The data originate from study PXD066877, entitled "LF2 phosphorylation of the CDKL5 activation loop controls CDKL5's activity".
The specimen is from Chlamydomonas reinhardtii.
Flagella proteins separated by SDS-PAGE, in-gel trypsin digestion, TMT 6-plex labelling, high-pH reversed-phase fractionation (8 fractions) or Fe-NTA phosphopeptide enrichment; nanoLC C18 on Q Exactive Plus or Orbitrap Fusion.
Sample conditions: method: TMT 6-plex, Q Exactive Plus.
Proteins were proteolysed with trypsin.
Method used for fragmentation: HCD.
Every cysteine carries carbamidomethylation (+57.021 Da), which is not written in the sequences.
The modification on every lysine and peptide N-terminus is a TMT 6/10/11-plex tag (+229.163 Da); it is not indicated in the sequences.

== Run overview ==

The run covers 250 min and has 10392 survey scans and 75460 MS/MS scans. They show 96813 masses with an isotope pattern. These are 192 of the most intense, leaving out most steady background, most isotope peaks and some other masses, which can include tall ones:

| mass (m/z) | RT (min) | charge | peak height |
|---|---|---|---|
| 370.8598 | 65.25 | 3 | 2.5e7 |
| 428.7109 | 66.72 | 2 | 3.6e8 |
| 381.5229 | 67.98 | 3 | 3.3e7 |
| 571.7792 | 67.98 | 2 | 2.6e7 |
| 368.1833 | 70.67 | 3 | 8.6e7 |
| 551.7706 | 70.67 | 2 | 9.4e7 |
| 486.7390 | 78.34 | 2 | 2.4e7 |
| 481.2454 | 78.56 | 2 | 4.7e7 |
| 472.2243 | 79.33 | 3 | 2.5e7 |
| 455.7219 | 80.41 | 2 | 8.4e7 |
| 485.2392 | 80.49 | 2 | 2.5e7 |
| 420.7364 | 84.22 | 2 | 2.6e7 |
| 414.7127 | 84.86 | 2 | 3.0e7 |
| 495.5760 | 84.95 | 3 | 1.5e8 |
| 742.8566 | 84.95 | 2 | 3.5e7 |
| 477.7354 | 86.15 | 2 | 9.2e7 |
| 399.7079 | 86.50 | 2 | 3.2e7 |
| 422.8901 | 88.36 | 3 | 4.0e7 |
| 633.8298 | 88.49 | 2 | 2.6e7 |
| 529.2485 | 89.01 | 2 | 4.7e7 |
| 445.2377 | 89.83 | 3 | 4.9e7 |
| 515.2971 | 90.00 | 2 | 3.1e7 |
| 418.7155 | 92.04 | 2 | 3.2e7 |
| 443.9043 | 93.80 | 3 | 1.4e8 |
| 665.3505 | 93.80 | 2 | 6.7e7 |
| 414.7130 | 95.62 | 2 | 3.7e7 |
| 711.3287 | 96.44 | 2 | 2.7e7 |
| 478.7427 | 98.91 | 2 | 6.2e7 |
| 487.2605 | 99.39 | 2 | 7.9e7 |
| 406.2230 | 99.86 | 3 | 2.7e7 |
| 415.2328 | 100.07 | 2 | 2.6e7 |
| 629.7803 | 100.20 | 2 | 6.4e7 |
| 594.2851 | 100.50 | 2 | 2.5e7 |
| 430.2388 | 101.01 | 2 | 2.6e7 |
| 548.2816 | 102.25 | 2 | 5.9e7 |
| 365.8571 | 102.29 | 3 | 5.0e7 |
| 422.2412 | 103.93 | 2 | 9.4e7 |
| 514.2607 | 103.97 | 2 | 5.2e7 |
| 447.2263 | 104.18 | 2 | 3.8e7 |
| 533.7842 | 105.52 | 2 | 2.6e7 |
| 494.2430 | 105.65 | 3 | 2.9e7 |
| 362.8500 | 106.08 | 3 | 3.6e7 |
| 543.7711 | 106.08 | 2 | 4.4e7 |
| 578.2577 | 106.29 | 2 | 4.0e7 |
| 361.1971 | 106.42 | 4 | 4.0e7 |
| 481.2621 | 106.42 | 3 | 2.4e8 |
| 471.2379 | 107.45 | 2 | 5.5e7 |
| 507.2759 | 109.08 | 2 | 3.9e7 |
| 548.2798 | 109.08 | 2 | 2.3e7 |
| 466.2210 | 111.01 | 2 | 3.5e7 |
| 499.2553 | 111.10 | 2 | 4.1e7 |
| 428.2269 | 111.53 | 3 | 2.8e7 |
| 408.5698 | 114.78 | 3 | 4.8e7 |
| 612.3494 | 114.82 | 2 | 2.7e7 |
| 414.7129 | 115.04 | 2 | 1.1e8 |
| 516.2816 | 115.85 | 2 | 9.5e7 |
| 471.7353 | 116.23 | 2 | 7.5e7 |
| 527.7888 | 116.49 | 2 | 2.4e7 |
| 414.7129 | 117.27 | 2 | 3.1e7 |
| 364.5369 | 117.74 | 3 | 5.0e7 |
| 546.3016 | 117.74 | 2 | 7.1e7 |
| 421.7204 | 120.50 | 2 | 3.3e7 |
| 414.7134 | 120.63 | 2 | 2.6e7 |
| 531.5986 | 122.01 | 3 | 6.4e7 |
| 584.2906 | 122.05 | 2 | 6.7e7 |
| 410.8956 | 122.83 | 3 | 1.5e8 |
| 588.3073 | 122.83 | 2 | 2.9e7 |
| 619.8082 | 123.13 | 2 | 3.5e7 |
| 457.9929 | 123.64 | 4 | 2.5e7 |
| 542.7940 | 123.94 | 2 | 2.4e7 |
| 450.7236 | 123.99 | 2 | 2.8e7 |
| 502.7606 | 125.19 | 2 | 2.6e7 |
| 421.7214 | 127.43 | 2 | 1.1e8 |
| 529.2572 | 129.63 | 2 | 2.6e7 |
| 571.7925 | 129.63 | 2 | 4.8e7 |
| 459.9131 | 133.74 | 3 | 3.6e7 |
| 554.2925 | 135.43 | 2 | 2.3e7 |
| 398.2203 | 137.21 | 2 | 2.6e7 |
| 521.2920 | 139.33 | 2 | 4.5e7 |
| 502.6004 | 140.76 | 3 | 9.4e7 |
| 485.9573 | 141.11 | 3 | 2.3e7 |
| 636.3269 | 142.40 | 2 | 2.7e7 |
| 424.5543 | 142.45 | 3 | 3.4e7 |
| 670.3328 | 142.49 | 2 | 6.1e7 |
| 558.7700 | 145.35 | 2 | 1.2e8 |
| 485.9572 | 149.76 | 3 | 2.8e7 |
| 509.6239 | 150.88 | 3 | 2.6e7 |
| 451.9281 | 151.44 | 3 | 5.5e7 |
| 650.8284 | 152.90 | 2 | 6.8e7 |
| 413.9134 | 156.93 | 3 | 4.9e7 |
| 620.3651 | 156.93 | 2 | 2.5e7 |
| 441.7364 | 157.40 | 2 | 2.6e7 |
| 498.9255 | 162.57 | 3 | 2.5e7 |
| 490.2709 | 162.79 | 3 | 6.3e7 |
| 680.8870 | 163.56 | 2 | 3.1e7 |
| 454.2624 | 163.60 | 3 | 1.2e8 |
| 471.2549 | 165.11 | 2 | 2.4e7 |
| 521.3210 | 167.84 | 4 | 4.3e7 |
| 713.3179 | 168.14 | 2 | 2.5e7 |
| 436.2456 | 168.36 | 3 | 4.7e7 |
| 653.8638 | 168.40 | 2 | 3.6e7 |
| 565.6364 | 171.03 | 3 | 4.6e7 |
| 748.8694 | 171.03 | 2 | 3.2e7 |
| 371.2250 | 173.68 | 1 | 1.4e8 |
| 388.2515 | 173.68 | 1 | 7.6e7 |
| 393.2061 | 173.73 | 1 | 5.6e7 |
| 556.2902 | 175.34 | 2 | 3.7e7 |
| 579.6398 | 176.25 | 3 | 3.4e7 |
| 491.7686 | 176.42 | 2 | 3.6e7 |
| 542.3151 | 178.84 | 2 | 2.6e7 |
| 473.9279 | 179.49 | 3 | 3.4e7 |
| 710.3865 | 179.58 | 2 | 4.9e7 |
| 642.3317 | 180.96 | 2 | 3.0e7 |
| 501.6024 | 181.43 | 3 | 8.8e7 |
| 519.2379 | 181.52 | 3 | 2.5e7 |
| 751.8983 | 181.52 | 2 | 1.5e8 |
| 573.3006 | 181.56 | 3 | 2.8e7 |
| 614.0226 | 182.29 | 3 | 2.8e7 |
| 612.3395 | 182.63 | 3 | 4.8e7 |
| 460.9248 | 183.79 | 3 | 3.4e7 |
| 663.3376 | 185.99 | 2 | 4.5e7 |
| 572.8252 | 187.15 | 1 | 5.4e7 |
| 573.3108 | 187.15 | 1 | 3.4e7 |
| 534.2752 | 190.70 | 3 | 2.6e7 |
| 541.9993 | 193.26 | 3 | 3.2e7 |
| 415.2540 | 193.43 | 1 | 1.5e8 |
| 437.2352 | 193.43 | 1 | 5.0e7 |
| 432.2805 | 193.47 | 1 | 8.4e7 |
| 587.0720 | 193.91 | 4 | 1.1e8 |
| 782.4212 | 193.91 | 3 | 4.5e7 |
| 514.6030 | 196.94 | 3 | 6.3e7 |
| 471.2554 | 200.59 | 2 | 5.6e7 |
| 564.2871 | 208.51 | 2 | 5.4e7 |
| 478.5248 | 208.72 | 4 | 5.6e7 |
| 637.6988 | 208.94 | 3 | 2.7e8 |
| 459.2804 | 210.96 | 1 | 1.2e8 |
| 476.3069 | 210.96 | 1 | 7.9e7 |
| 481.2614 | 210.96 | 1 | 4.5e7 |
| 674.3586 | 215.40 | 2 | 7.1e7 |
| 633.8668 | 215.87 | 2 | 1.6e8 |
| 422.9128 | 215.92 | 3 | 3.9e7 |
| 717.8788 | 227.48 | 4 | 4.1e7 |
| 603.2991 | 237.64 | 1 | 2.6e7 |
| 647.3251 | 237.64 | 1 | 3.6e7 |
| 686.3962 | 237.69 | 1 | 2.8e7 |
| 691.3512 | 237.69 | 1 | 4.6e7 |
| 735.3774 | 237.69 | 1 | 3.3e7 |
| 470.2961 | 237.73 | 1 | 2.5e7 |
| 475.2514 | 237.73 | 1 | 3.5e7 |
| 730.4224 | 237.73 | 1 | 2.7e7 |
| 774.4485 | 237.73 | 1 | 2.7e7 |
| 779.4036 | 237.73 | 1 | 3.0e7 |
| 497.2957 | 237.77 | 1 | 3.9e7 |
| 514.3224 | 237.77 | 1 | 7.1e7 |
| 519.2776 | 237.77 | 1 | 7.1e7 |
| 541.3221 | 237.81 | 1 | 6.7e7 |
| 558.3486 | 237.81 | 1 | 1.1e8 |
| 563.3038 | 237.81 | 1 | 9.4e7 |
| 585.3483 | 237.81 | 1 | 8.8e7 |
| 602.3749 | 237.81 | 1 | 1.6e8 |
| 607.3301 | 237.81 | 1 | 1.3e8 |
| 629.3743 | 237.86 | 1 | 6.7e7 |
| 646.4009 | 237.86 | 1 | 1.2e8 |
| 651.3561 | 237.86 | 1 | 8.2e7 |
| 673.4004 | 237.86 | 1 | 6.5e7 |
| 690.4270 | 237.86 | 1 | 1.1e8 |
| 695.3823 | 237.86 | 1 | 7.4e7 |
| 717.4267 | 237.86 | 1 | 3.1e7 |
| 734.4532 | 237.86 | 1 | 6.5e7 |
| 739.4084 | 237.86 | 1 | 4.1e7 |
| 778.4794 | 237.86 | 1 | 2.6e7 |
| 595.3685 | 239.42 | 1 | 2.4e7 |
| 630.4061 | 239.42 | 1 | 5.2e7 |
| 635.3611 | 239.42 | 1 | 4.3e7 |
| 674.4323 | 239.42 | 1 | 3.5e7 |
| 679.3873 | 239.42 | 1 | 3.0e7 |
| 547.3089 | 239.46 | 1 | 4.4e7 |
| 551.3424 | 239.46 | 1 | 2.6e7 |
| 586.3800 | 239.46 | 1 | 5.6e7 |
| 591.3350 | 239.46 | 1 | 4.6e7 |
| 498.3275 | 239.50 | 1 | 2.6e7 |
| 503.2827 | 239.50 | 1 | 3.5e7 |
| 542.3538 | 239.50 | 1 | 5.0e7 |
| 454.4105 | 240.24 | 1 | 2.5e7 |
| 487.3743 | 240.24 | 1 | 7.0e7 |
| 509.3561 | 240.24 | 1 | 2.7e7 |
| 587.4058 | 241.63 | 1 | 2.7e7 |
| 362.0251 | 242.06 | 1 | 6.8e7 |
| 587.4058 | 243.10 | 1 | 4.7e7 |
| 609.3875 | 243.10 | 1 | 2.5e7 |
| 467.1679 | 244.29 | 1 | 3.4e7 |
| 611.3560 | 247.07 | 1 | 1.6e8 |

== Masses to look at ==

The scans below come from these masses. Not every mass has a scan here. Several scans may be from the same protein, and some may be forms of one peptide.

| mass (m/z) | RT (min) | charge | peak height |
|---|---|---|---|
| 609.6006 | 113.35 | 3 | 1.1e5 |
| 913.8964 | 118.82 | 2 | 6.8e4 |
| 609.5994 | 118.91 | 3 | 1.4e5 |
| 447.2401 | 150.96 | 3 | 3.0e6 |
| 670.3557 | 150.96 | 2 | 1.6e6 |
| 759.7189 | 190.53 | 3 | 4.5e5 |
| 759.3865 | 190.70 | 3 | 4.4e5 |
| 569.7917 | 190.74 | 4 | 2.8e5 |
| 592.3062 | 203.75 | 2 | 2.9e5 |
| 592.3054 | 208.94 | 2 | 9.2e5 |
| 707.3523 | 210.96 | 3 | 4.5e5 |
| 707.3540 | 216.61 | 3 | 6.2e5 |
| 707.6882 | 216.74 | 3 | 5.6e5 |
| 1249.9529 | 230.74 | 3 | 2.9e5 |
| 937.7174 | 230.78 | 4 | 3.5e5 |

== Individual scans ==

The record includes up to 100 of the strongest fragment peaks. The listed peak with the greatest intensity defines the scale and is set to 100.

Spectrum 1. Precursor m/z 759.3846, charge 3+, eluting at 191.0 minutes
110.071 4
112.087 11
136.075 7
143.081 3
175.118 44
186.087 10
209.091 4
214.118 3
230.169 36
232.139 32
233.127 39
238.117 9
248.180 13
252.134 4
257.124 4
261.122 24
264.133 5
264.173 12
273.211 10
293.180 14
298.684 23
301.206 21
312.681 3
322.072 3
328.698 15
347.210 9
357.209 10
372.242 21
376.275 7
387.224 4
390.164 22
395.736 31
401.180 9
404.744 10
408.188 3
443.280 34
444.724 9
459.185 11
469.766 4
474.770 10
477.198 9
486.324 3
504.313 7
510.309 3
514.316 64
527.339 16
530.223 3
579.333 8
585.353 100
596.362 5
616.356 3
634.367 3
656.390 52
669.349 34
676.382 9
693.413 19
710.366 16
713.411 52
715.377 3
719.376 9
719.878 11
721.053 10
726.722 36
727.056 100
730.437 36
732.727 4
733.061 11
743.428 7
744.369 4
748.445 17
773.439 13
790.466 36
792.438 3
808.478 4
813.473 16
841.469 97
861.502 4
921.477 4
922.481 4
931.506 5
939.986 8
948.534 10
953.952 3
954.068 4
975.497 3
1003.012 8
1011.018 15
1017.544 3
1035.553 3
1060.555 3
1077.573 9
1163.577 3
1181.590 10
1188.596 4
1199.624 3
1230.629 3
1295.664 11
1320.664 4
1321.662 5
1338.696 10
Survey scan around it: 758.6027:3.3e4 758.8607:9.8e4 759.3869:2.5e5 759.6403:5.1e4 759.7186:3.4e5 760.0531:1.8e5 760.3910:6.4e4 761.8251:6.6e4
Ranked matches: {"AAAAAAGQPYESAPPS[+79.9663]PVRR": "99%"}
Protein: Uncharacterized protein (CHLRE_06g275950v5, A0A2K3DNN1)
Fragment annotation:
112.09: Imm-R-NH3
136.08: Imm-Y
143.08: int AA
175.12: y_1
186.09: int GQ
214.12: int AAA
230.17: cleaved tag
233.13: int PY-CO
257.12: int AGQ
261.12: int PY
264.17: y_4²⁺
273.21: a_1
298.68: y_5-H3PO4²⁺
301.21: b_1
347.21: y_6-H3PO4²⁺
372.24: b_2
390.16: int PYE
395.74: y_7-H3PO4²⁺
443.28: b_3
444.72: y_7²⁺
474.77: y_9-H3PO4²⁺
477.20: int PYES
486.32: a_4
510.31: y_4-NH3
514.32: b_4
527.34: y_4
585.35: b_5
596.36: y_5-H3PO4
656.39: b_6
669.35: y_12-H3PO4²⁺
693.41: y_6-H3PO4
713.41: b_7
726.72: p-H3PO4³⁺
790.47: y_7-H3PO4
813.47: a_8
841.47: b_8
861.50: y_8-H3PO4
948.53: y_9-H3PO4
1077.57: y_10-H3PO4
1230.63: b_11

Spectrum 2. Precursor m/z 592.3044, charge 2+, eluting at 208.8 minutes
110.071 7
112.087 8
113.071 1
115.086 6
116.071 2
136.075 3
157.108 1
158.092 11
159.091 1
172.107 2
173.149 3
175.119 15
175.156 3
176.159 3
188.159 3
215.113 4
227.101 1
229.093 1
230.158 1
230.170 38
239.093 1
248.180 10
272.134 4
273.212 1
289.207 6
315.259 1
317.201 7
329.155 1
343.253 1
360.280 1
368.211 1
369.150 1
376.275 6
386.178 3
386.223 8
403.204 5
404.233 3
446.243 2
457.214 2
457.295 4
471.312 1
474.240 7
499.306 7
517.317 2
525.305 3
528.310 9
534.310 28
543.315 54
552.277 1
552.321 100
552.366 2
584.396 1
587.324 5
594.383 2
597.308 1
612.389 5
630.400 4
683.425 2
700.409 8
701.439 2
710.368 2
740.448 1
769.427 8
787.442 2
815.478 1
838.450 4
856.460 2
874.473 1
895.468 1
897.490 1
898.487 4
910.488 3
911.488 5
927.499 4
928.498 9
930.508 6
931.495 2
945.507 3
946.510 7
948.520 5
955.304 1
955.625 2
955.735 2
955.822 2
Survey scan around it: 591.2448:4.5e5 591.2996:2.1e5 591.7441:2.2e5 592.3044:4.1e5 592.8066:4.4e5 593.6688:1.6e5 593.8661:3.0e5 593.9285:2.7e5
Ranked matches: {"SS[+79.9663]LLAGGGGR": "95%", "S[+79.9663]SLLAGGGGR": "5%"}
Same sequence; the site is what is uncertain.
Protein: Uncharacterized protein (CHLRE_04g228100v5, A8ITB6)
Fragment annotation, taking the likeliest candidate:
112.09: Imm-R-NH3
157.11: y_1-H2O
158.09: y_1-NH3
175.12: y_1
215.11: y_2-NH3
229.09: int GGGG
230.17: cleaved tag
272.13: y_3-NH3
289.21: a_1
317.20: b_1
329.16: y_4-NH3
386.18: y_5-NH3
386.22: b_2-H3PO4
403.20: y_5
457.21: y_6-NH3
474.24: y_6
499.31: b_3-H3PO4
543.32: p-H3PO4²⁺
587.32: y_7
612.39: b_4-H3PO4
683.43: b_5-H3PO4
700.41: y_8
710.37: b_4
740.45: b_6-H3PO4
769.43: y_9-H3PO4

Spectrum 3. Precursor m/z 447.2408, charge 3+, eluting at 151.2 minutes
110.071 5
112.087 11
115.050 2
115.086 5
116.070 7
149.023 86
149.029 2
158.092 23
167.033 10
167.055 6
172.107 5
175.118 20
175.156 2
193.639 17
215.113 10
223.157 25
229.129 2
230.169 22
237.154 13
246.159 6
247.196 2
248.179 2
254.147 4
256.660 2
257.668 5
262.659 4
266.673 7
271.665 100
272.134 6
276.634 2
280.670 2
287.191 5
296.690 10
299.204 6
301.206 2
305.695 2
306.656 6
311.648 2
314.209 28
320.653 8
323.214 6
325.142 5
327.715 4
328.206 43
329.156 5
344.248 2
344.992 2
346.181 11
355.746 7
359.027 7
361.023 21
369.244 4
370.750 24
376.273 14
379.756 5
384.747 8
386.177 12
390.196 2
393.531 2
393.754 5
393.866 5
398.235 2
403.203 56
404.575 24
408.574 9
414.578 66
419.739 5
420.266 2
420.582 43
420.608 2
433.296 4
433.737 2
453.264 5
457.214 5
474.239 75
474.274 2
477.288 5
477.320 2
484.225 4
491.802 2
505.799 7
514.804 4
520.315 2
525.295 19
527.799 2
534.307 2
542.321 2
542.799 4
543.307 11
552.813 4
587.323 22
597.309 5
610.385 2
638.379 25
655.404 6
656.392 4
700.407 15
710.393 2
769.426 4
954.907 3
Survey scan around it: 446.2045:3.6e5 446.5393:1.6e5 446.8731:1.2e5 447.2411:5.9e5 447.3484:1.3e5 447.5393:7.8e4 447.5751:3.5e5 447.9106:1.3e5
Compared with scan 2, the neutral mass is about 156.11 Da heavier. Recurring here: that scan's y_1, y_5, y_6, y_7 and y_8.
Ranked matches: {"RSS[+79.9663]LLAGGGGR": "98%"}
Protein: Uncharacterized protein (CHLRE_04g228100v5, A8ITB6)
Fragment annotation:
112.09: Imm-R-NH3
115.05: int GG
158.09: y_1-NH3
175.12: y_1
193.64: b_1²⁺
215.11: y_2-NH3
230.17: cleaved tag
237.15: b_2²⁺
271.67: b_3-H3PO4²⁺
272.13: y_3-NH3
311.65: b_3-H2O²⁺
320.65: b_3²⁺
328.21: b_4-H3PO4²⁺
329.16: y_4-NH3
346.18: y_4
384.75: b_5-H3PO4²⁺
386.18: y_5-NH3
403.20: y_5
414.58: p-H3PO4³⁺
420.27: b_6-H3PO4²⁺
433.74: b_5²⁺
457.21: y_6-NH3
474.24: y_6
477.29: b_8-H3PO4²⁺
505.80: b_9-H3PO4²⁺
534.31: b_10-H3PO4²⁺
542.32: b_3-H3PO4
587.32: y_7
655.40: b_4-H3PO4
700.41: y_8
769.43: y_9-H3PO4

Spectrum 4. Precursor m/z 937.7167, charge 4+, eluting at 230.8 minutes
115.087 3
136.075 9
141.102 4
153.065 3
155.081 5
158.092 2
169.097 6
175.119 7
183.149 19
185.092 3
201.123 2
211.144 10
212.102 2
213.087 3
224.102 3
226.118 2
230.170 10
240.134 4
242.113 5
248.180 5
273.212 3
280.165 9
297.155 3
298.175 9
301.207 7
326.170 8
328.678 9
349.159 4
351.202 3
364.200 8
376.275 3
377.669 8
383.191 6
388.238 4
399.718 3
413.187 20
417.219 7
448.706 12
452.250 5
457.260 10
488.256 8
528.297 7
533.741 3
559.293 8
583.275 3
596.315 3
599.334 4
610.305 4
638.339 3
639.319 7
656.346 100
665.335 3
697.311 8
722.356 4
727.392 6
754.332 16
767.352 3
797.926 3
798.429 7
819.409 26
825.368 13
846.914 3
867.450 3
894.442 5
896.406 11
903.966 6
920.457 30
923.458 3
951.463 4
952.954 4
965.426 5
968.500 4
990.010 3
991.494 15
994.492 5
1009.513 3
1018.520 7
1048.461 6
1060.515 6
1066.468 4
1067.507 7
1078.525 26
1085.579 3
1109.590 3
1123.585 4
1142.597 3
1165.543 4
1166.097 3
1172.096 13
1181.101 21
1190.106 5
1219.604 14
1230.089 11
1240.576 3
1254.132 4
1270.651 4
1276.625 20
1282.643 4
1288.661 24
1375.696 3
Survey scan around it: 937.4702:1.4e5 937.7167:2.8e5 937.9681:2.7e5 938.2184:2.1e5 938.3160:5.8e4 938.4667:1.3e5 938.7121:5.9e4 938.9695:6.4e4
Ranked matches: {"ASS[+79.9663]AAGAASTVGPGAARPDTAGPLDPLSATYPAAGAGGR picked at isotope +1": "95%"}
Protein: Uncharacterized protein (CHLRE_06g275950v5, A0A2K3DNN1)
Fragment annotation:
136.08: Imm-Y
141.10: int PA-CO
155.08: int GP
158.09: y_1-NH3
169.10: int PA
175.12: y_1
183.15: int PL-CO
185.09: int PD-CO
201.12: int TV
211.14: int PL
212.10: int GPG
213.09: int PD
226.12: int PGA
230.17: cleaved tag
240.13: int PAA
273.21: a_1
280.17: int PLS-H2O
297.16: int PGAA
298.18: int PLS
301.21: b_1
326.17: int PLD
328.68: y_8²⁺
383.19: int GPLD
388.24: b_2
417.22: y_5
457.26: b_3-H3PO4
488.26: y_6
528.30: b_4-H3PO4
559.29: y_7
599.33: b_5-H3PO4
639.32: y_8-NH3
656.35: y_8
697.31: b_5
727.39: b_7-H3PO4
754.33: b_6
797.93: b_17-H3PO4²⁺
798.43: b_8-H3PO4
819.41: y_9
825.37: b_7
846.91: b_17²⁺
896.41: b_8
903.97: b_19-H3PO4²⁺
920.46: y_10
952.95: b_19²⁺
965.43: b_9-H2O
990.01: b_21-H3PO4²⁺
991.49: y_11
1018.52: b_22-H3PO4²⁺
1060.52: y_12-H2O
1066.47: b_10-H2O
1067.51: b_22²⁺
1078.53: y_12
1085.58: b_11-H3PO4
1123.59: b_24-H3PO4²⁺
1142.60: b_12-H3PO4
1165.54: b_11-H2O
1181.10: b_25-H3PO4²⁺
1230.09: b_25²⁺
1240.58: b_12
1254.13: y_27²⁺
1270.65: y_14-H2O
1282.64: y_28²⁺
1288.66: y_14

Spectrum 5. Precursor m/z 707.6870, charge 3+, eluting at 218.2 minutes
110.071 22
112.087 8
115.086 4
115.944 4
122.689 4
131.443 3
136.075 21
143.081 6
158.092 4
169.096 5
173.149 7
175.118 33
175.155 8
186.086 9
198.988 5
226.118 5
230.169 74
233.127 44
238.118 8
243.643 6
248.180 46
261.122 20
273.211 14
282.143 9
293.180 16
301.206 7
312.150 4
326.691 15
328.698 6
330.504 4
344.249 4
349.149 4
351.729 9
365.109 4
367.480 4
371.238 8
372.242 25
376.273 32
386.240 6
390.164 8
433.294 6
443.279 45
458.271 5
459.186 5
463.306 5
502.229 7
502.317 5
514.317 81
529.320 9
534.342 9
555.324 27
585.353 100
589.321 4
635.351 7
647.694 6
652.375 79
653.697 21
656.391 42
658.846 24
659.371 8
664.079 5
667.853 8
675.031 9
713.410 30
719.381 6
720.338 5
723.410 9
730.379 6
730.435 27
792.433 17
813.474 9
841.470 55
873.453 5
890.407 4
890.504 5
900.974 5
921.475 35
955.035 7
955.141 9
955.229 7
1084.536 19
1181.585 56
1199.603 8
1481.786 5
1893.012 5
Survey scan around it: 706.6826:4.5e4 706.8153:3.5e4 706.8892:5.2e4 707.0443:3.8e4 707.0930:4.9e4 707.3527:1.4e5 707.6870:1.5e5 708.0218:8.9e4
Ranked matches: {"AAAAAAGQPYES[+79.9663]APPSPVR picked at isotope +1": "99%"}
Protein: Uncharacterized protein (CHLRE_06g275950v5, A0A2K3DNN1)
Fragment annotation:
112.09: Imm-R-NH3
115.09: int AA-CO
136.08: Imm-Y
143.08: int AA
158.09: y_1-NH3
169.10: int AP
175.12: y_1
186.09: int GQ
226.12: int QP
230.17: cleaved tag
233.13: int PY-CO
261.12: int PY
273.21: a_1
282.14: int PPS
301.21: b_1
326.69: y_6²⁺
344.25: a_2
371.24: y_3
372.24: b_2
390.16: int PYE
443.28: b_3
458.27: y_4
514.32: b_4
555.32: y_5
585.35: b_5
635.35: y_6-NH3
652.38: y_6
656.39: b_6
713.41: b_7
723.41: y_7
792.43: y_8-H3PO4
813.47: a_8
841.47: b_8
890.41: y_8
921.48: y_9-H3PO4
1084.54: y_10-H3PO4
1181.59: y_11-H3PO4

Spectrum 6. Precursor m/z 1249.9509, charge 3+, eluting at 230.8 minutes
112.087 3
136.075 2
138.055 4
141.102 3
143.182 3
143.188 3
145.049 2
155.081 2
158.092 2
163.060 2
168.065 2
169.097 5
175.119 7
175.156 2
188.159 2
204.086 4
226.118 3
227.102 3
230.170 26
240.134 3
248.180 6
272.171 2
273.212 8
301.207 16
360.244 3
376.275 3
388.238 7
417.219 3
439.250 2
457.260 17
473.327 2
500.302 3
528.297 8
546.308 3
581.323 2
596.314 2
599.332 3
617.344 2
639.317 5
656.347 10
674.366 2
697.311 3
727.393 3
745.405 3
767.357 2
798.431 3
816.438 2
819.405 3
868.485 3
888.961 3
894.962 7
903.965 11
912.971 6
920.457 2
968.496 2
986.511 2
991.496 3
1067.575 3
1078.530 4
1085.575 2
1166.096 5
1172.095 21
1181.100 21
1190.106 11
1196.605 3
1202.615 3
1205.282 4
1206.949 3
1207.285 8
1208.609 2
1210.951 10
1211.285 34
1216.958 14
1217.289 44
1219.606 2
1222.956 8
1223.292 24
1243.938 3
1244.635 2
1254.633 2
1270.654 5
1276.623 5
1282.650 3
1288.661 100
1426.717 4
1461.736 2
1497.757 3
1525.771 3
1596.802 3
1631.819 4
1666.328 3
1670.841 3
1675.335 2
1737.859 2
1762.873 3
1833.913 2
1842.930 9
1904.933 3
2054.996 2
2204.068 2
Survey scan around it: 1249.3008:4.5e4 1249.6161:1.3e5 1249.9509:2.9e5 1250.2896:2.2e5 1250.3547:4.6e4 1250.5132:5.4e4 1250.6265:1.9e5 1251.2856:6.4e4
Ranked matches: {"ASSAAGAAS[+79.9663]TVGPGAARPDTAGPLDPLSATYPAAGAGGR picked at isotope +1": "65%", "ASSAAGAAST[+79.9663]VGPGAARPDTAGPLDPLSATYPAAGAGGR picked at isotope +1": "30%"}
Same sequence; the site is what is uncertain.
Protein: Uncharacterized protein (CHLRE_06g275950v5, A0A2K3DNN1)
Fragment annotation, taking the likeliest candidate:
112.09: Imm-R-NH3
136.08: Imm-Y
141.10: int PA-CO
155.08: int GP
158.09: y_1-NH3
169.10: int PA
175.12: y_1
226.12: int PGA
230.17: cleaved tag
240.13: int PAA
273.21: a_1
301.21: b_1
360.24: a_2
388.24: b_2
417.22: y_5
457.26: b_3-H2O
528.30: b_4-H2O
546.31: b_4
596.31: y_13²⁺
599.33: b_5-H2O
617.34: b_5
639.32: y_8-NH3
656.35: y_8
674.37: b_6
727.39: b_7-H2O
745.41: b_7
798.43: b_8-H2O
816.44: b_8
819.41: y_9
903.97: b_19-H3PO4²⁺
912.97: y_20-H2O²⁺
920.46: y_10
986.51: b_10-H3PO4
991.50: y_11
1078.53: y_12
1085.58: b_11-H3PO4
1181.10: b_25-H3PO4²⁺
1196.61: y_26-H2O²⁺
1216.96: p-H3PO4³⁺
1217.29: p-H3PO4³⁺ iso1
1243.94: p-NH3³⁺
1270.65: y_14-H2O
1282.65: y_28²⁺
1288.66: y_14
1596.80: y_17-NH3
1670.84: y_18
1737.86: b_38-H3PO4²⁺
1842.93: y_20
2055.00: y_22

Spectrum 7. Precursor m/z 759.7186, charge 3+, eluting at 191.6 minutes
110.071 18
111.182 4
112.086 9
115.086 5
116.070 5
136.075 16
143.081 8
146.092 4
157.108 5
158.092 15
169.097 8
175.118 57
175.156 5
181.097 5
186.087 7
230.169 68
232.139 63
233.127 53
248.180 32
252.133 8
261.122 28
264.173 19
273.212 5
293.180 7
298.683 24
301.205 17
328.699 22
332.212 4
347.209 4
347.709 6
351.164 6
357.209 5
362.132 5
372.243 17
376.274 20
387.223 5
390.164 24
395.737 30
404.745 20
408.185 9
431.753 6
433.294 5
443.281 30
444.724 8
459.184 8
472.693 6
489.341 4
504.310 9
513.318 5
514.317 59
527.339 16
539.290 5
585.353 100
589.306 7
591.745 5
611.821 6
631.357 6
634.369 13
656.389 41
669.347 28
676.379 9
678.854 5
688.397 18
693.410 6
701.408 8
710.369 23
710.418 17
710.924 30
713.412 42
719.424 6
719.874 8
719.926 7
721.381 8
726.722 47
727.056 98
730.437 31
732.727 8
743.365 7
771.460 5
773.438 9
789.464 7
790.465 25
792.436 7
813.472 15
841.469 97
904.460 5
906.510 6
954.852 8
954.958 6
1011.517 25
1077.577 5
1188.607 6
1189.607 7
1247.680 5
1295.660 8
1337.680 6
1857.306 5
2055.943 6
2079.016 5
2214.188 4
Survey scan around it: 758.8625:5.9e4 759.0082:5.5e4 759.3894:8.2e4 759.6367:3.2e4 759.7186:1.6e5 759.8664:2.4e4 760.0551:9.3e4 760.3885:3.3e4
Ranked matches: {"AAAAAAGQPYESAPPS[+79.9663]PVRR picked at isotope +1": "99%"}
Protein: Uncharacterized protein (CHLRE_06g275950v5, A0A2K3DNN1)
Fragment annotation:
112.09: Imm-R-NH3
115.09: int AA-CO
136.08: Imm-Y
143.08: int AA
157.11: y_1-H2O
158.09: y_1-NH3
169.10: int AP
175.12: y_1
186.09: int GQ
230.17: cleaved tag
233.13: int PY-CO
261.12: int PY
264.17: y_4²⁺
273.21: a_1
298.68: y_5-H3PO4²⁺
301.21: b_1
347.21: y_6-H3PO4²⁺
347.71: y_6-H3PO4²⁺ iso1
372.24: b_2
390.16: int PYE
395.74: y_7-H3PO4²⁺
443.28: b_3
444.72: y_7²⁺
514.32: b_4
527.34: y_4
539.29: y_10-H3PO4²⁺
585.35: b_5
656.39: b_6
669.35: y_12-H3PO4²⁺
693.41: y_6-H3PO4
713.41: b_7
726.72: p-H3PO4³⁺
727.06: p-H3PO4³⁺ iso1
790.47: y_7-H3PO4
813.47: a_8
841.47: b_8
1077.58: y_10-H3PO4
1337.68: y_12-H3PO4

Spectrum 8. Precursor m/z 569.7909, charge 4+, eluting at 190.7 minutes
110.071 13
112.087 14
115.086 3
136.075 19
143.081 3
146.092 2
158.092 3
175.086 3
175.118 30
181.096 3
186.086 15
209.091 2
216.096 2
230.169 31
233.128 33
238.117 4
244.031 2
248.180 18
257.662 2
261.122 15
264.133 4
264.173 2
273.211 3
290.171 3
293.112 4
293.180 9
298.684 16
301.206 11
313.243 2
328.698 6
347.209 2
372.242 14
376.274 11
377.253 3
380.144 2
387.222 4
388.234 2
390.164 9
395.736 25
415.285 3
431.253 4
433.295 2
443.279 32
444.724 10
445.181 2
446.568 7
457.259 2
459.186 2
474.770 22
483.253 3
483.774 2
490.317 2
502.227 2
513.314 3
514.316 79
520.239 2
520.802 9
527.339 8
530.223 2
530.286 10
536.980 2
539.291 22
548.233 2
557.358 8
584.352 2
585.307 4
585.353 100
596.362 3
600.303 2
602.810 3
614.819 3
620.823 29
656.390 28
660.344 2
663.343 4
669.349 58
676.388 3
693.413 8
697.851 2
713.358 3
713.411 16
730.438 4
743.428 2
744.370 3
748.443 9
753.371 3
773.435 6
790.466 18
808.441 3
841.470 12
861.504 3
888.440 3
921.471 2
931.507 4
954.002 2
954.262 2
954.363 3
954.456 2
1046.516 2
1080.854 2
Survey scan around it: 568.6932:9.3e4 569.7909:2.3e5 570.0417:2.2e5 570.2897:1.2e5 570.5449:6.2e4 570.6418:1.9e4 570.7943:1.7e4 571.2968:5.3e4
The same neutral mass as scan 1, in a different charge state and at about the same time. The peaks in common include that scan's b_5, b_6, b_7, b_8, y_1, y_4, y_4²⁺ and y_7²⁺.
Ranked matches: {"AAAAAAGQPYESAPPS[+79.9663]PVRR": "99%"}
Protein: Uncharacterized protein (CHLRE_06g275950v5, A0A2K3DNN1)
Fragment annotation:
112.09: Imm-R-NH3
115.09: int AA-CO
136.08: Imm-Y
143.08: int AA
158.09: y_1-NH3
175.12: y_1
186.09: int GQ
230.17: cleaved tag
233.13: int PY-CO
261.12: int PY
264.17: y_4²⁺
273.21: a_1
293.11: int YE
298.68: y_5-H3PO4²⁺
301.21: b_1
347.21: y_6-H3PO4²⁺
372.24: b_2
380.14: int YES
390.16: int PYE
395.74: y_7-H3PO4²⁺
415.29: a_3
431.25: y_8-H3PO4²⁺
443.28: b_3
444.72: y_7²⁺
474.77: y_9-H3PO4²⁺
514.32: b_4
527.34: y_4
539.29: y_10-H3PO4²⁺
548.23: int PYESA
557.36: a_5
585.35: b_5
596.36: y_5-H3PO4
620.82: y_11-H3PO4²⁺
656.39: b_6
669.35: y_12-H3PO4²⁺
693.41: y_6-H3PO4
713.41: b_7
790.47: y_7-H3PO4
841.47: b_8
861.50: y_8-H3PO4
888.44: y_7
1046.52: y_9

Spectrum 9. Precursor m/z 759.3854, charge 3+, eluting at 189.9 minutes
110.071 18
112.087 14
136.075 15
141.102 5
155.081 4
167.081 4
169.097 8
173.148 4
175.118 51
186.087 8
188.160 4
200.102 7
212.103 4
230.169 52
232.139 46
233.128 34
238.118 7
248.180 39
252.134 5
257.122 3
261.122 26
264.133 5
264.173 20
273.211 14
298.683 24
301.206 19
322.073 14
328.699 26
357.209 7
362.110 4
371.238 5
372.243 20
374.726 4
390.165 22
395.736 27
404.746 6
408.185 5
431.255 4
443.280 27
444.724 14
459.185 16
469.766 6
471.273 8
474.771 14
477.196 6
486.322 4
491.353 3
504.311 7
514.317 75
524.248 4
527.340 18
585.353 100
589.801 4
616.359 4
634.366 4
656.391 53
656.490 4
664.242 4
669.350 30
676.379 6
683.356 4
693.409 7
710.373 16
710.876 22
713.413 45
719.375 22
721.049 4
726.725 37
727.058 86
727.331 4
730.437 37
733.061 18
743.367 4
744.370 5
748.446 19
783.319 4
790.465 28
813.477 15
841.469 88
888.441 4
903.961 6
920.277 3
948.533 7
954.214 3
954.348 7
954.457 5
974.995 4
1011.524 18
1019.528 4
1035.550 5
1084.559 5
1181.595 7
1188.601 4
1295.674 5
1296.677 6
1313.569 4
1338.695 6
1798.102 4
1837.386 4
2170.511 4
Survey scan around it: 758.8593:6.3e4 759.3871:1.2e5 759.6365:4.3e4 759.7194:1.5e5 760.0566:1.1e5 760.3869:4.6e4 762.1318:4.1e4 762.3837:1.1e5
Same neutral mass as scan 8, in a different charge state. Recurring here: that scan's b_6, b_7, b_8, y_1, y_4, y_4²⁺, y_7 and y_7²⁺.
Ranked matches: {"AAAAAAGQPYESAPPS[+79.9663]PVRR": "99%"}
Protein: Uncharacterized protein (CHLRE_06g275950v5, A0A2K3DNN1)
Fragment annotation:
112.09: Imm-R-NH3
136.08: Imm-Y
141.10: int AP-CO
169.10: int AP
175.12: y_1
186.09: int GQ
200.10: int AAG
230.17: cleaved tag
233.13: int PY-CO
257.12: int AGQ
261.12: int PY
264.17: y_4²⁺
273.21: a_1
298.68: y_5-H3PO4²⁺
301.21: b_1
362.11: int PPS[+79.9663]
372.24: b_2
390.17: int PYE
395.74: y_7-H3PO4²⁺
431.26: y_8-H3PO4²⁺
443.28: b_3
444.72: y_7²⁺
474.77: y_9-H3PO4²⁺
477.20: int PYES
486.32: a_4
514.32: b_4
527.34: y_4
585.35: b_5
656.39: b_6
669.35: y_12-H3PO4²⁺
693.41: y_6-H3PO4
713.41: b_7
726.73: p-H3PO4³⁺
727.06: p-H3PO4³⁺ iso1
790.47: y_7-H3PO4
813.48: a_8
841.47: b_8
888.44: y_7
903.96: y_18-H3PO4²⁺
948.53: y_9-H3PO4
1084.56: b_10-NH3

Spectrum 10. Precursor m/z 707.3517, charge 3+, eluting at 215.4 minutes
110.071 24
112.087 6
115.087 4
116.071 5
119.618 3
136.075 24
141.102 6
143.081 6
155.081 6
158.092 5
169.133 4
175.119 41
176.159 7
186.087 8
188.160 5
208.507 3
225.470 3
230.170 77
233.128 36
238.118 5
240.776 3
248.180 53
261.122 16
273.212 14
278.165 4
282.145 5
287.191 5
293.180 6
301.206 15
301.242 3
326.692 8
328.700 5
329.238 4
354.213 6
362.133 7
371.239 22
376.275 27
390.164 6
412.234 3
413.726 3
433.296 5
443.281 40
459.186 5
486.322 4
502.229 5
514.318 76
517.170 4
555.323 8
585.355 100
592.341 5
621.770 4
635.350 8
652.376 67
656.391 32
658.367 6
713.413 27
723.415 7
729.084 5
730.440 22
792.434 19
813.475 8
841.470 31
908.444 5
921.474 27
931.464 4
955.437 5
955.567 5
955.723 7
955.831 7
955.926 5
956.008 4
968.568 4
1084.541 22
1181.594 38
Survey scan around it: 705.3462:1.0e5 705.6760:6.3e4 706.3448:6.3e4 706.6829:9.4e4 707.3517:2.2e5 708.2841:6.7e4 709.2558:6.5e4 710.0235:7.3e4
Compared with scan 1, the neutral mass is about 156.10 Da lighter. The peaks in common include scan 1's b_1, b_3, b_4, b_5, b_6, b_7, b_8 and y_1. Moved by the same mass: that scan's y_4 to 371.24 (y_3 here).
Ranked matches: {"AAAAAAGQPYES[+79.9663]APPSPVR": "99%"}
Protein: Uncharacterized protein (CHLRE_06g275950v5, A0A2K3DNN1)
Fragment annotation:
112.09: Imm-R-NH3
115.09: int AA-CO
136.08: Imm-Y
143.08: int AA
158.09: y_1-NH3
175.12: y_1
186.09: int GQ
230.17: cleaved tag
233.13: int PY-CO
261.12: int PY
273.21: a_1
278.17: y_5²⁺
282.15: int PPS
301.21: b_1
326.69: y_6²⁺
354.21: y_3-NH3
371.24: y_3
390.16: int PYE
443.28: b_3
486.32: a_4
514.32: b_4
555.32: y_5
585.36: b_5
635.35: y_6-NH3
652.38: y_6
656.39: b_6
713.41: b_7
723.42: y_7
792.43: y_8-H3PO4
813.48: a_8
841.47: b_8
921.47: y_9-H3PO4
1084.54: y_10-H3PO4
1181.59: y_11-H3PO4

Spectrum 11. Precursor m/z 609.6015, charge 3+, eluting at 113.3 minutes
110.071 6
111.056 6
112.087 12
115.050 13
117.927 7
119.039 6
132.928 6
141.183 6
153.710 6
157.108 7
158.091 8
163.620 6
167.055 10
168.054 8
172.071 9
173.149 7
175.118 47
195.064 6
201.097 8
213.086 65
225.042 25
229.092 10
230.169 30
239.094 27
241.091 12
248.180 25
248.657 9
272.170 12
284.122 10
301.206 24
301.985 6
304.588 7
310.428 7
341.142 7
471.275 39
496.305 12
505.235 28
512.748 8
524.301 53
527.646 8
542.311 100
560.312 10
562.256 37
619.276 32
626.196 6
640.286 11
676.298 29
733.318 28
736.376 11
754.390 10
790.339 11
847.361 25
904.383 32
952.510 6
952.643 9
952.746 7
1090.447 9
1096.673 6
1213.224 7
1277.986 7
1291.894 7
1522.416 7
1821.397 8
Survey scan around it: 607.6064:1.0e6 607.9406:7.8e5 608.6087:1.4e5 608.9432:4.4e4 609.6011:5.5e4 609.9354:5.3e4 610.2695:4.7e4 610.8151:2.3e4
Ranked matches: {"AS[+79.9663]TAPDAGGGGGGGGGSER": "55%", "AST[+79.9663]APDAGGGGGGGGGSER": "45%"}
Same sequence; the site is what is uncertain.
Protein: Uncharacterized protein (CHLRE_04g228100v5, A8ITB6)
Fragment annotation, taking the likeliest candidate:
112.09: Imm-R-NH3
115.05: int GG
157.11: y_1-H2O
158.09: y_1-NH3
172.07: int GGG
175.12: y_1
213.09: int PD
229.09: int GGGG
230.17: cleaved tag
284.12: int APD
301.21: b_1
341.14: int PDAG
471.28: b_3-H3PO4
505.24: y_5
542.31: b_4-H3PO4
562.26: y_6
619.28: y_7
640.29: b_4
676.30: y_8
733.32: y_9
754.39: b_6-H3PO4
790.34: y_10
847.36: y_11
904.38: y_12
1090.45: y_14

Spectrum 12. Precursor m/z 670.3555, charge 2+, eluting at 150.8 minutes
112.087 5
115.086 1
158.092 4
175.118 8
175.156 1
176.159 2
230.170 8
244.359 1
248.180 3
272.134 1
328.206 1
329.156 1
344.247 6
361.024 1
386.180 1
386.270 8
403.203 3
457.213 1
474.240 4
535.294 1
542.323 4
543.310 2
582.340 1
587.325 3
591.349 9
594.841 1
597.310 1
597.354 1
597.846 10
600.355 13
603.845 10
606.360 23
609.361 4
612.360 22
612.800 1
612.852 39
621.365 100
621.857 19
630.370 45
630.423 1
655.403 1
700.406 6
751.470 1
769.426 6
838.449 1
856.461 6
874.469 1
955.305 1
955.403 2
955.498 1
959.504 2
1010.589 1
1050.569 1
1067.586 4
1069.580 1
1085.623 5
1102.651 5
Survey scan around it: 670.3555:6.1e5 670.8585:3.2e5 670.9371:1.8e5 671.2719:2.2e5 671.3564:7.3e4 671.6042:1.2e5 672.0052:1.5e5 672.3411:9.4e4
Same neutral mass as scan 3, at another charge and at about the same time. Shared peaks include scan 3's y_1, y_5, y_6, y_7 and y_8.
Ranked matches: {"RSS[+79.9663]LLAGGGGR": "90%", "RS[+79.9663]SLLAGGGGR": "10%"}
Same sequence; the site is what is uncertain.
Protein: Uncharacterized protein (CHLRE_04g228100v5, A8ITB6)
Fragment annotation, taking the likeliest candidate:
112.09: Imm-R-NH3
158.09: y_1-NH3
175.12: y_1
230.17: cleaved tag
272.13: y_3-NH3
329.16: y_4-NH3
386.18: y_5-NH3
386.27: b_1
403.20: y_5
457.21: y_6-NH3
474.24: y_6
542.32: b_3-H3PO4
587.33: y_7
621.37: p-H3PO4²⁺
655.40: b_4-H3PO4
700.41: y_8
769.43: y_9-H3PO4
856.46: y_10-H3PO4
1010.59: b_9-H3PO4

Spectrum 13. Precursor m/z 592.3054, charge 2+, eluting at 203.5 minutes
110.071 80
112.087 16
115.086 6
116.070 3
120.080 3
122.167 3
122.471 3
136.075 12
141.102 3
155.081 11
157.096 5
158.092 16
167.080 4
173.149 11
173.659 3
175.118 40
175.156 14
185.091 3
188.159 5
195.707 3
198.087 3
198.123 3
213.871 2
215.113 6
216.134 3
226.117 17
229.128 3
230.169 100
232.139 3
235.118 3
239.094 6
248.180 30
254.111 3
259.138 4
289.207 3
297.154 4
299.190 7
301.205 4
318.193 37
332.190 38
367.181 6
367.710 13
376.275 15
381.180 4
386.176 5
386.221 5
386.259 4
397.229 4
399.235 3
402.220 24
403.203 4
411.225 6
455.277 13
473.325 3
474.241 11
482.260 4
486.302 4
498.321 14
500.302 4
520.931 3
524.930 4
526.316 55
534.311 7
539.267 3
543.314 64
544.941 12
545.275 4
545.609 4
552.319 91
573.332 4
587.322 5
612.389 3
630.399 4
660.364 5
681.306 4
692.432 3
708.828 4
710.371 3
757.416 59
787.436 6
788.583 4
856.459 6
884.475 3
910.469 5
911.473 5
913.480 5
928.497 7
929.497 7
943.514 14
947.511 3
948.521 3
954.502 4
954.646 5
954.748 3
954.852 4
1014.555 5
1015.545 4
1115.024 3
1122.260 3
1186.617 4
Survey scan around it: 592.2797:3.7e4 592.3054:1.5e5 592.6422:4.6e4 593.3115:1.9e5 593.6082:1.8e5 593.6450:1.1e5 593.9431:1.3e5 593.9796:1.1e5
The same precursor as scan 2, but 5 min earlier. A modification may sit on another residue here, which would move the fragments between the two sites. Shared peaks include that scan's b_4, y_1, y_5, y_6 and y_7.
Ranked matches: {"S[+79.9663]SLLAGGGGR": "98%"}
Protein: Uncharacterized protein (CHLRE_04g228100v5, A8ITB6)
Fragment annotation:
112.09: Imm-R-NH3
158.09: y_1-NH3
175.12: y_1
215.11: y_2-NH3
230.17: cleaved tag
232.14: y_2
386.18: y_5-NH3
386.22: b_2-H3PO4
403.20: y_5
474.24: y_6
543.31: p-H3PO4²⁺
587.32: y_7
612.39: b_4-H3PO4
710.37: b_4
787.44: y_9

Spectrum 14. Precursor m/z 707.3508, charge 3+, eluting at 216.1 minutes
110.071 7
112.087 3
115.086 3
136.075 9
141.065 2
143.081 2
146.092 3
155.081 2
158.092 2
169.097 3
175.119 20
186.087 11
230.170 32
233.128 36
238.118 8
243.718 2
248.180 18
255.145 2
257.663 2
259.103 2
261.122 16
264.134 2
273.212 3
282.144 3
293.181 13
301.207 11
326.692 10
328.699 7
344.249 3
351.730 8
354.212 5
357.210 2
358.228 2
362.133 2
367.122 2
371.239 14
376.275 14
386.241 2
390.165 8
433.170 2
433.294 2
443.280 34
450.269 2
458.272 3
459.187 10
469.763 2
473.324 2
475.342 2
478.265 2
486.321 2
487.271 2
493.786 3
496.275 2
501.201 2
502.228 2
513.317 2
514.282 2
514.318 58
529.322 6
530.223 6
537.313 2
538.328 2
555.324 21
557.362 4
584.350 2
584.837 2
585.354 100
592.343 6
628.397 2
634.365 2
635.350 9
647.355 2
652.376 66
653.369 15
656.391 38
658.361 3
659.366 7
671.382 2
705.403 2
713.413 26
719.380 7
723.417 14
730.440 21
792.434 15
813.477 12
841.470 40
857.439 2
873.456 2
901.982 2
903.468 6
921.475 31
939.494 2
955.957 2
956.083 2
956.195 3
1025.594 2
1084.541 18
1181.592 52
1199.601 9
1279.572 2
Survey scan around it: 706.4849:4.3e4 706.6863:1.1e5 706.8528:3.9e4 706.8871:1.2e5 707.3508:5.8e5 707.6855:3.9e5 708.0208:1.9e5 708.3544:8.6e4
Same precursor as scan 10. Shared peaks include scan 10's b_7, b_8, y_1, y_3, y_5, y_6, y_6²⁺ and y_7.
Ranked matches: {"AAAAAAGQPYES[+79.9663]APPSPVR": "99%"}
Protein: Uncharacterized protein (CHLRE_06g275950v5, A0A2K3DNN1)
Fragment annotation:
112.09: Imm-R-NH3
115.09: int AA-CO
136.08: Imm-Y
143.08: int AA
158.09: y_1-NH3
169.10: int AP
175.12: y_1
186.09: int GQ
230.17: cleaved tag
233.13: int PY-CO
261.12: int PY
264.13: int PPS-H2O
273.21: a_1
282.14: int PPS
301.21: b_1
326.69: y_6²⁺
344.25: a_2
354.21: y_3-NH3
371.24: y_3
390.17: int PYE
443.28: b_3
458.27: y_4
478.27: int PPSPV
486.32: a_4
514.32: b_4
537.31: y_5-H2O
555.32: y_5
557.36: a_5
585.35: b_5
628.40: a_6
634.37: y_6-H2O
635.35: y_6-NH3
652.38: y_6
656.39: b_6
705.40: y_7-H2O
713.41: b_7
723.42: y_7
792.43: y_8-H3PO4
813.48: a_8
841.47: b_8
921.48: y_9-H3PO4
1181.59: y_11-H3PO4
1279.57: y_11

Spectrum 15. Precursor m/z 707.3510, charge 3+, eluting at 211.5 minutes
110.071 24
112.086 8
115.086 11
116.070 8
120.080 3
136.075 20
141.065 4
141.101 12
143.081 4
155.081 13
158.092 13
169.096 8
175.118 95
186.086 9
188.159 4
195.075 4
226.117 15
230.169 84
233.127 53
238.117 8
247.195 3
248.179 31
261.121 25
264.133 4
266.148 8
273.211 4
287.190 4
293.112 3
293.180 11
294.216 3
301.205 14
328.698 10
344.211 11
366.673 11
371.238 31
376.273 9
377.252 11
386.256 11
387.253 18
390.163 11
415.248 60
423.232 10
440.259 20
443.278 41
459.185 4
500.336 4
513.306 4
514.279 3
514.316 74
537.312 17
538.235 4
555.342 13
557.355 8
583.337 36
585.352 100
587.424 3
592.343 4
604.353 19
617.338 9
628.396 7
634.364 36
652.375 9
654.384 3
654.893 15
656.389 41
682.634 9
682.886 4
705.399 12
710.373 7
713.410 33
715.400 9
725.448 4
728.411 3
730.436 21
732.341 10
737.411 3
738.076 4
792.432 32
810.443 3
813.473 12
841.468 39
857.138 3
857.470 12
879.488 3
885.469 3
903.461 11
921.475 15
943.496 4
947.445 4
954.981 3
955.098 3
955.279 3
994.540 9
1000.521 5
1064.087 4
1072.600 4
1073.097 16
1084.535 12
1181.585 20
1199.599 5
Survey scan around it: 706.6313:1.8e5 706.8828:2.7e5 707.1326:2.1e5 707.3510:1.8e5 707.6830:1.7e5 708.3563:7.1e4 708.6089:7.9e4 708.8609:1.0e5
The same precursor as scan 14, but 5 min earlier. A modification may sit on another residue here, which would move the fragments between the two sites. Shared peaks include that scan's b_3, b_4, b_5, b_6, b_7, b_8, y_1 and y_3.
Ranked matches: {"AAAAAAGQPYESAPPS[+79.9663]PVR": "99%"}
Protein: Uncharacterized protein (CHLRE_06g275950v5, A0A2K3DNN1)
Fragment annotation:
112.09: Imm-R-NH3
115.09: int AA-CO
136.08: Imm-Y
141.10: int AP-CO
143.08: int AA
158.09: y_1-NH3
169.10: int AP
175.12: y_1
186.09: int GQ
226.12: int QP
230.17: cleaved tag
233.13: int PY-CO
261.12: int PY
266.15: int APP
273.21: a_1
293.11: int YE
301.21: b_1
366.67: y_6²⁺
371.24: y_3
390.16: int PYE
440.26: y_4-H3PO4
443.28: b_3
514.32: b_4
537.31: y_5-H3PO4
538.24: y_4
557.36: a_5
585.35: b_5
628.40: a_6
634.36: y_6-H3PO4
656.39: b_6
705.40: y_7-H3PO4
713.41: b_7
732.34: y_6
792.43: y_8-H3PO4
813.47: a_8
841.47: b_8
921.48: y_9-H3PO4
1084.54: y_10-H3PO4
1181.59: y_11-H3PO4

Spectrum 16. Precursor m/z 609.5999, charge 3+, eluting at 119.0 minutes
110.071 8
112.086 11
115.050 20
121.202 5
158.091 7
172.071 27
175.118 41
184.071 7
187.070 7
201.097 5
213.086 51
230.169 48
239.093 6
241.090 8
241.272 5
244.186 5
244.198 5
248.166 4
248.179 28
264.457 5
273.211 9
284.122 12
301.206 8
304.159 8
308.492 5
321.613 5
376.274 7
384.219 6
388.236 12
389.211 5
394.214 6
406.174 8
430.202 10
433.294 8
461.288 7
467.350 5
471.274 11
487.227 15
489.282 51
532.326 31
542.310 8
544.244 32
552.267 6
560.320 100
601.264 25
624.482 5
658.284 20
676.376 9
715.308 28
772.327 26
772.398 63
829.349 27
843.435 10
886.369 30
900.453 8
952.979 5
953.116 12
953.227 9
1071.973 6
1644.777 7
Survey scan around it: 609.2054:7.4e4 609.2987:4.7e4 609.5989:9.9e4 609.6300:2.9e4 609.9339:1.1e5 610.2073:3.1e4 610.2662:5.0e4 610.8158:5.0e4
Ranked matches: {"ASTAPDAGGGGGGGGGS[+79.9663]ER": "99%"}
Protein: Uncharacterized protein (CHLRE_04g228100v5, A8ITB6)
Fragment annotation:
112.09: Imm-R-NH3
115.05: int GG
158.09: y_1-NH3
172.07: int GGG
175.12: y_1
187.07: int DA
213.09: int PD
230.17: cleaved tag
273.21: a_1
284.12: int APD
301.21: b_1
304.16: y_2
321.61: y_6²⁺
388.24: b_2
430.20: y_4-H3PO4
461.29: a_3
471.27: b_3-H2O
487.23: y_5-H3PO4
489.28: b_3
532.33: a_4
542.31: b_4-H2O
544.24: y_6-H3PO4
560.32: b_4
601.26: y_7-H3PO4
658.28: y_8-H3PO4
715.31: y_9-H3PO4
772.33: y_10-H3PO4
772.40: b_6
829.35: y_11-H3PO4
843.44: b_7
886.37: y_12-H3PO4
900.45: b_8

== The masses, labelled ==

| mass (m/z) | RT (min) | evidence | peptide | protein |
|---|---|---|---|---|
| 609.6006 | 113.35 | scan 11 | AS[+79.9663]TAPDAGGGGGGGGGSER (site uncertain) | Uncharacterized protein (A8ITB6) |
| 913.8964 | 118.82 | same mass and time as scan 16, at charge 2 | ASTAPDAGGGGGGGGGS[+79.9663]ER | Uncharacterized protein (A8ITB6) |
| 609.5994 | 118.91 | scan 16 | ASTAPDAGGGGGGGGGS[+79.9663]ER | Uncharacterized protein (A8ITB6) |
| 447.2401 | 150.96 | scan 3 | RSS[+79.9663]LLAGGGGR | Uncharacterized protein (A8ITB6) |
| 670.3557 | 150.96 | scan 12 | RSS[+79.9663]LLAGGGGR (site uncertain) | Uncharacterized protein (A8ITB6) |
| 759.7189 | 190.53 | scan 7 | AAAAAAGQPYESAPPS[+79.9663]PVRR picked at isotope +1 | Uncharacterized protein (A0A2K3DNN1) |
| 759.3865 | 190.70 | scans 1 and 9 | AAAAAAGQPYESAPPS[+79.9663]PVRR | Uncharacterized protein (A0A2K3DNN1) |
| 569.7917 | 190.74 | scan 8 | AAAAAAGQPYESAPPS[+79.9663]PVRR | Uncharacterized protein (A0A2K3DNN1) |
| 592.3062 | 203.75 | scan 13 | S[+79.9663]SLLAGGGGR | Uncharacterized protein (A8ITB6) |
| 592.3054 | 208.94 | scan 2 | SS[+79.9663]LLAGGGGR (site uncertain) | Uncharacterized protein (A8ITB6) |
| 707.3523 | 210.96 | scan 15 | AAAAAAGQPYESAPPS[+79.9663]PVR | Uncharacterized protein (A0A2K3DNN1) |
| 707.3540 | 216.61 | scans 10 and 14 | AAAAAAGQPYES[+79.9663]APPSPVR | Uncharacterized protein (A0A2K3DNN1) |
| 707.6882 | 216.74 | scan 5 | AAAAAAGQPYES[+79.9663]APPSPVR picked at isotope +1 | Uncharacterized protein (A0A2K3DNN1) |
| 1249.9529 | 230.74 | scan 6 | ASSAAGAAS[+79.9663]TVGPGAARPDTAGPLDPLSATYPAAGAGGR picked at isotope +1 (site uncertain) | Uncharacterized protein (A0A2K3DNN1) |
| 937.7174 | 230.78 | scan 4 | ASS[+79.9663]AAGAASTVGPGAARPDTAGPLDPLSATYPAAGAGGR picked at isotope +1 | Uncharacterized protein (A0A2K3DNN1) |

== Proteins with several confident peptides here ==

- Scans 1, 4, 5, 6, 7, 8, 9, 10, 14 and 15: 3 peptides of Uncharacterized protein (CHLRE_06g275950v5, A0A2K3DNN1). These scans cover residues 208-246 and 1238-1257 of its 2136 residues.
- Scans 2, 3, 11, 12, 13 and 16: 3 peptides of Uncharacterized protein (CHLRE_04g228100v5, A8ITB6). These scans cover residues 30-48 and 52-62 of its 170 residues.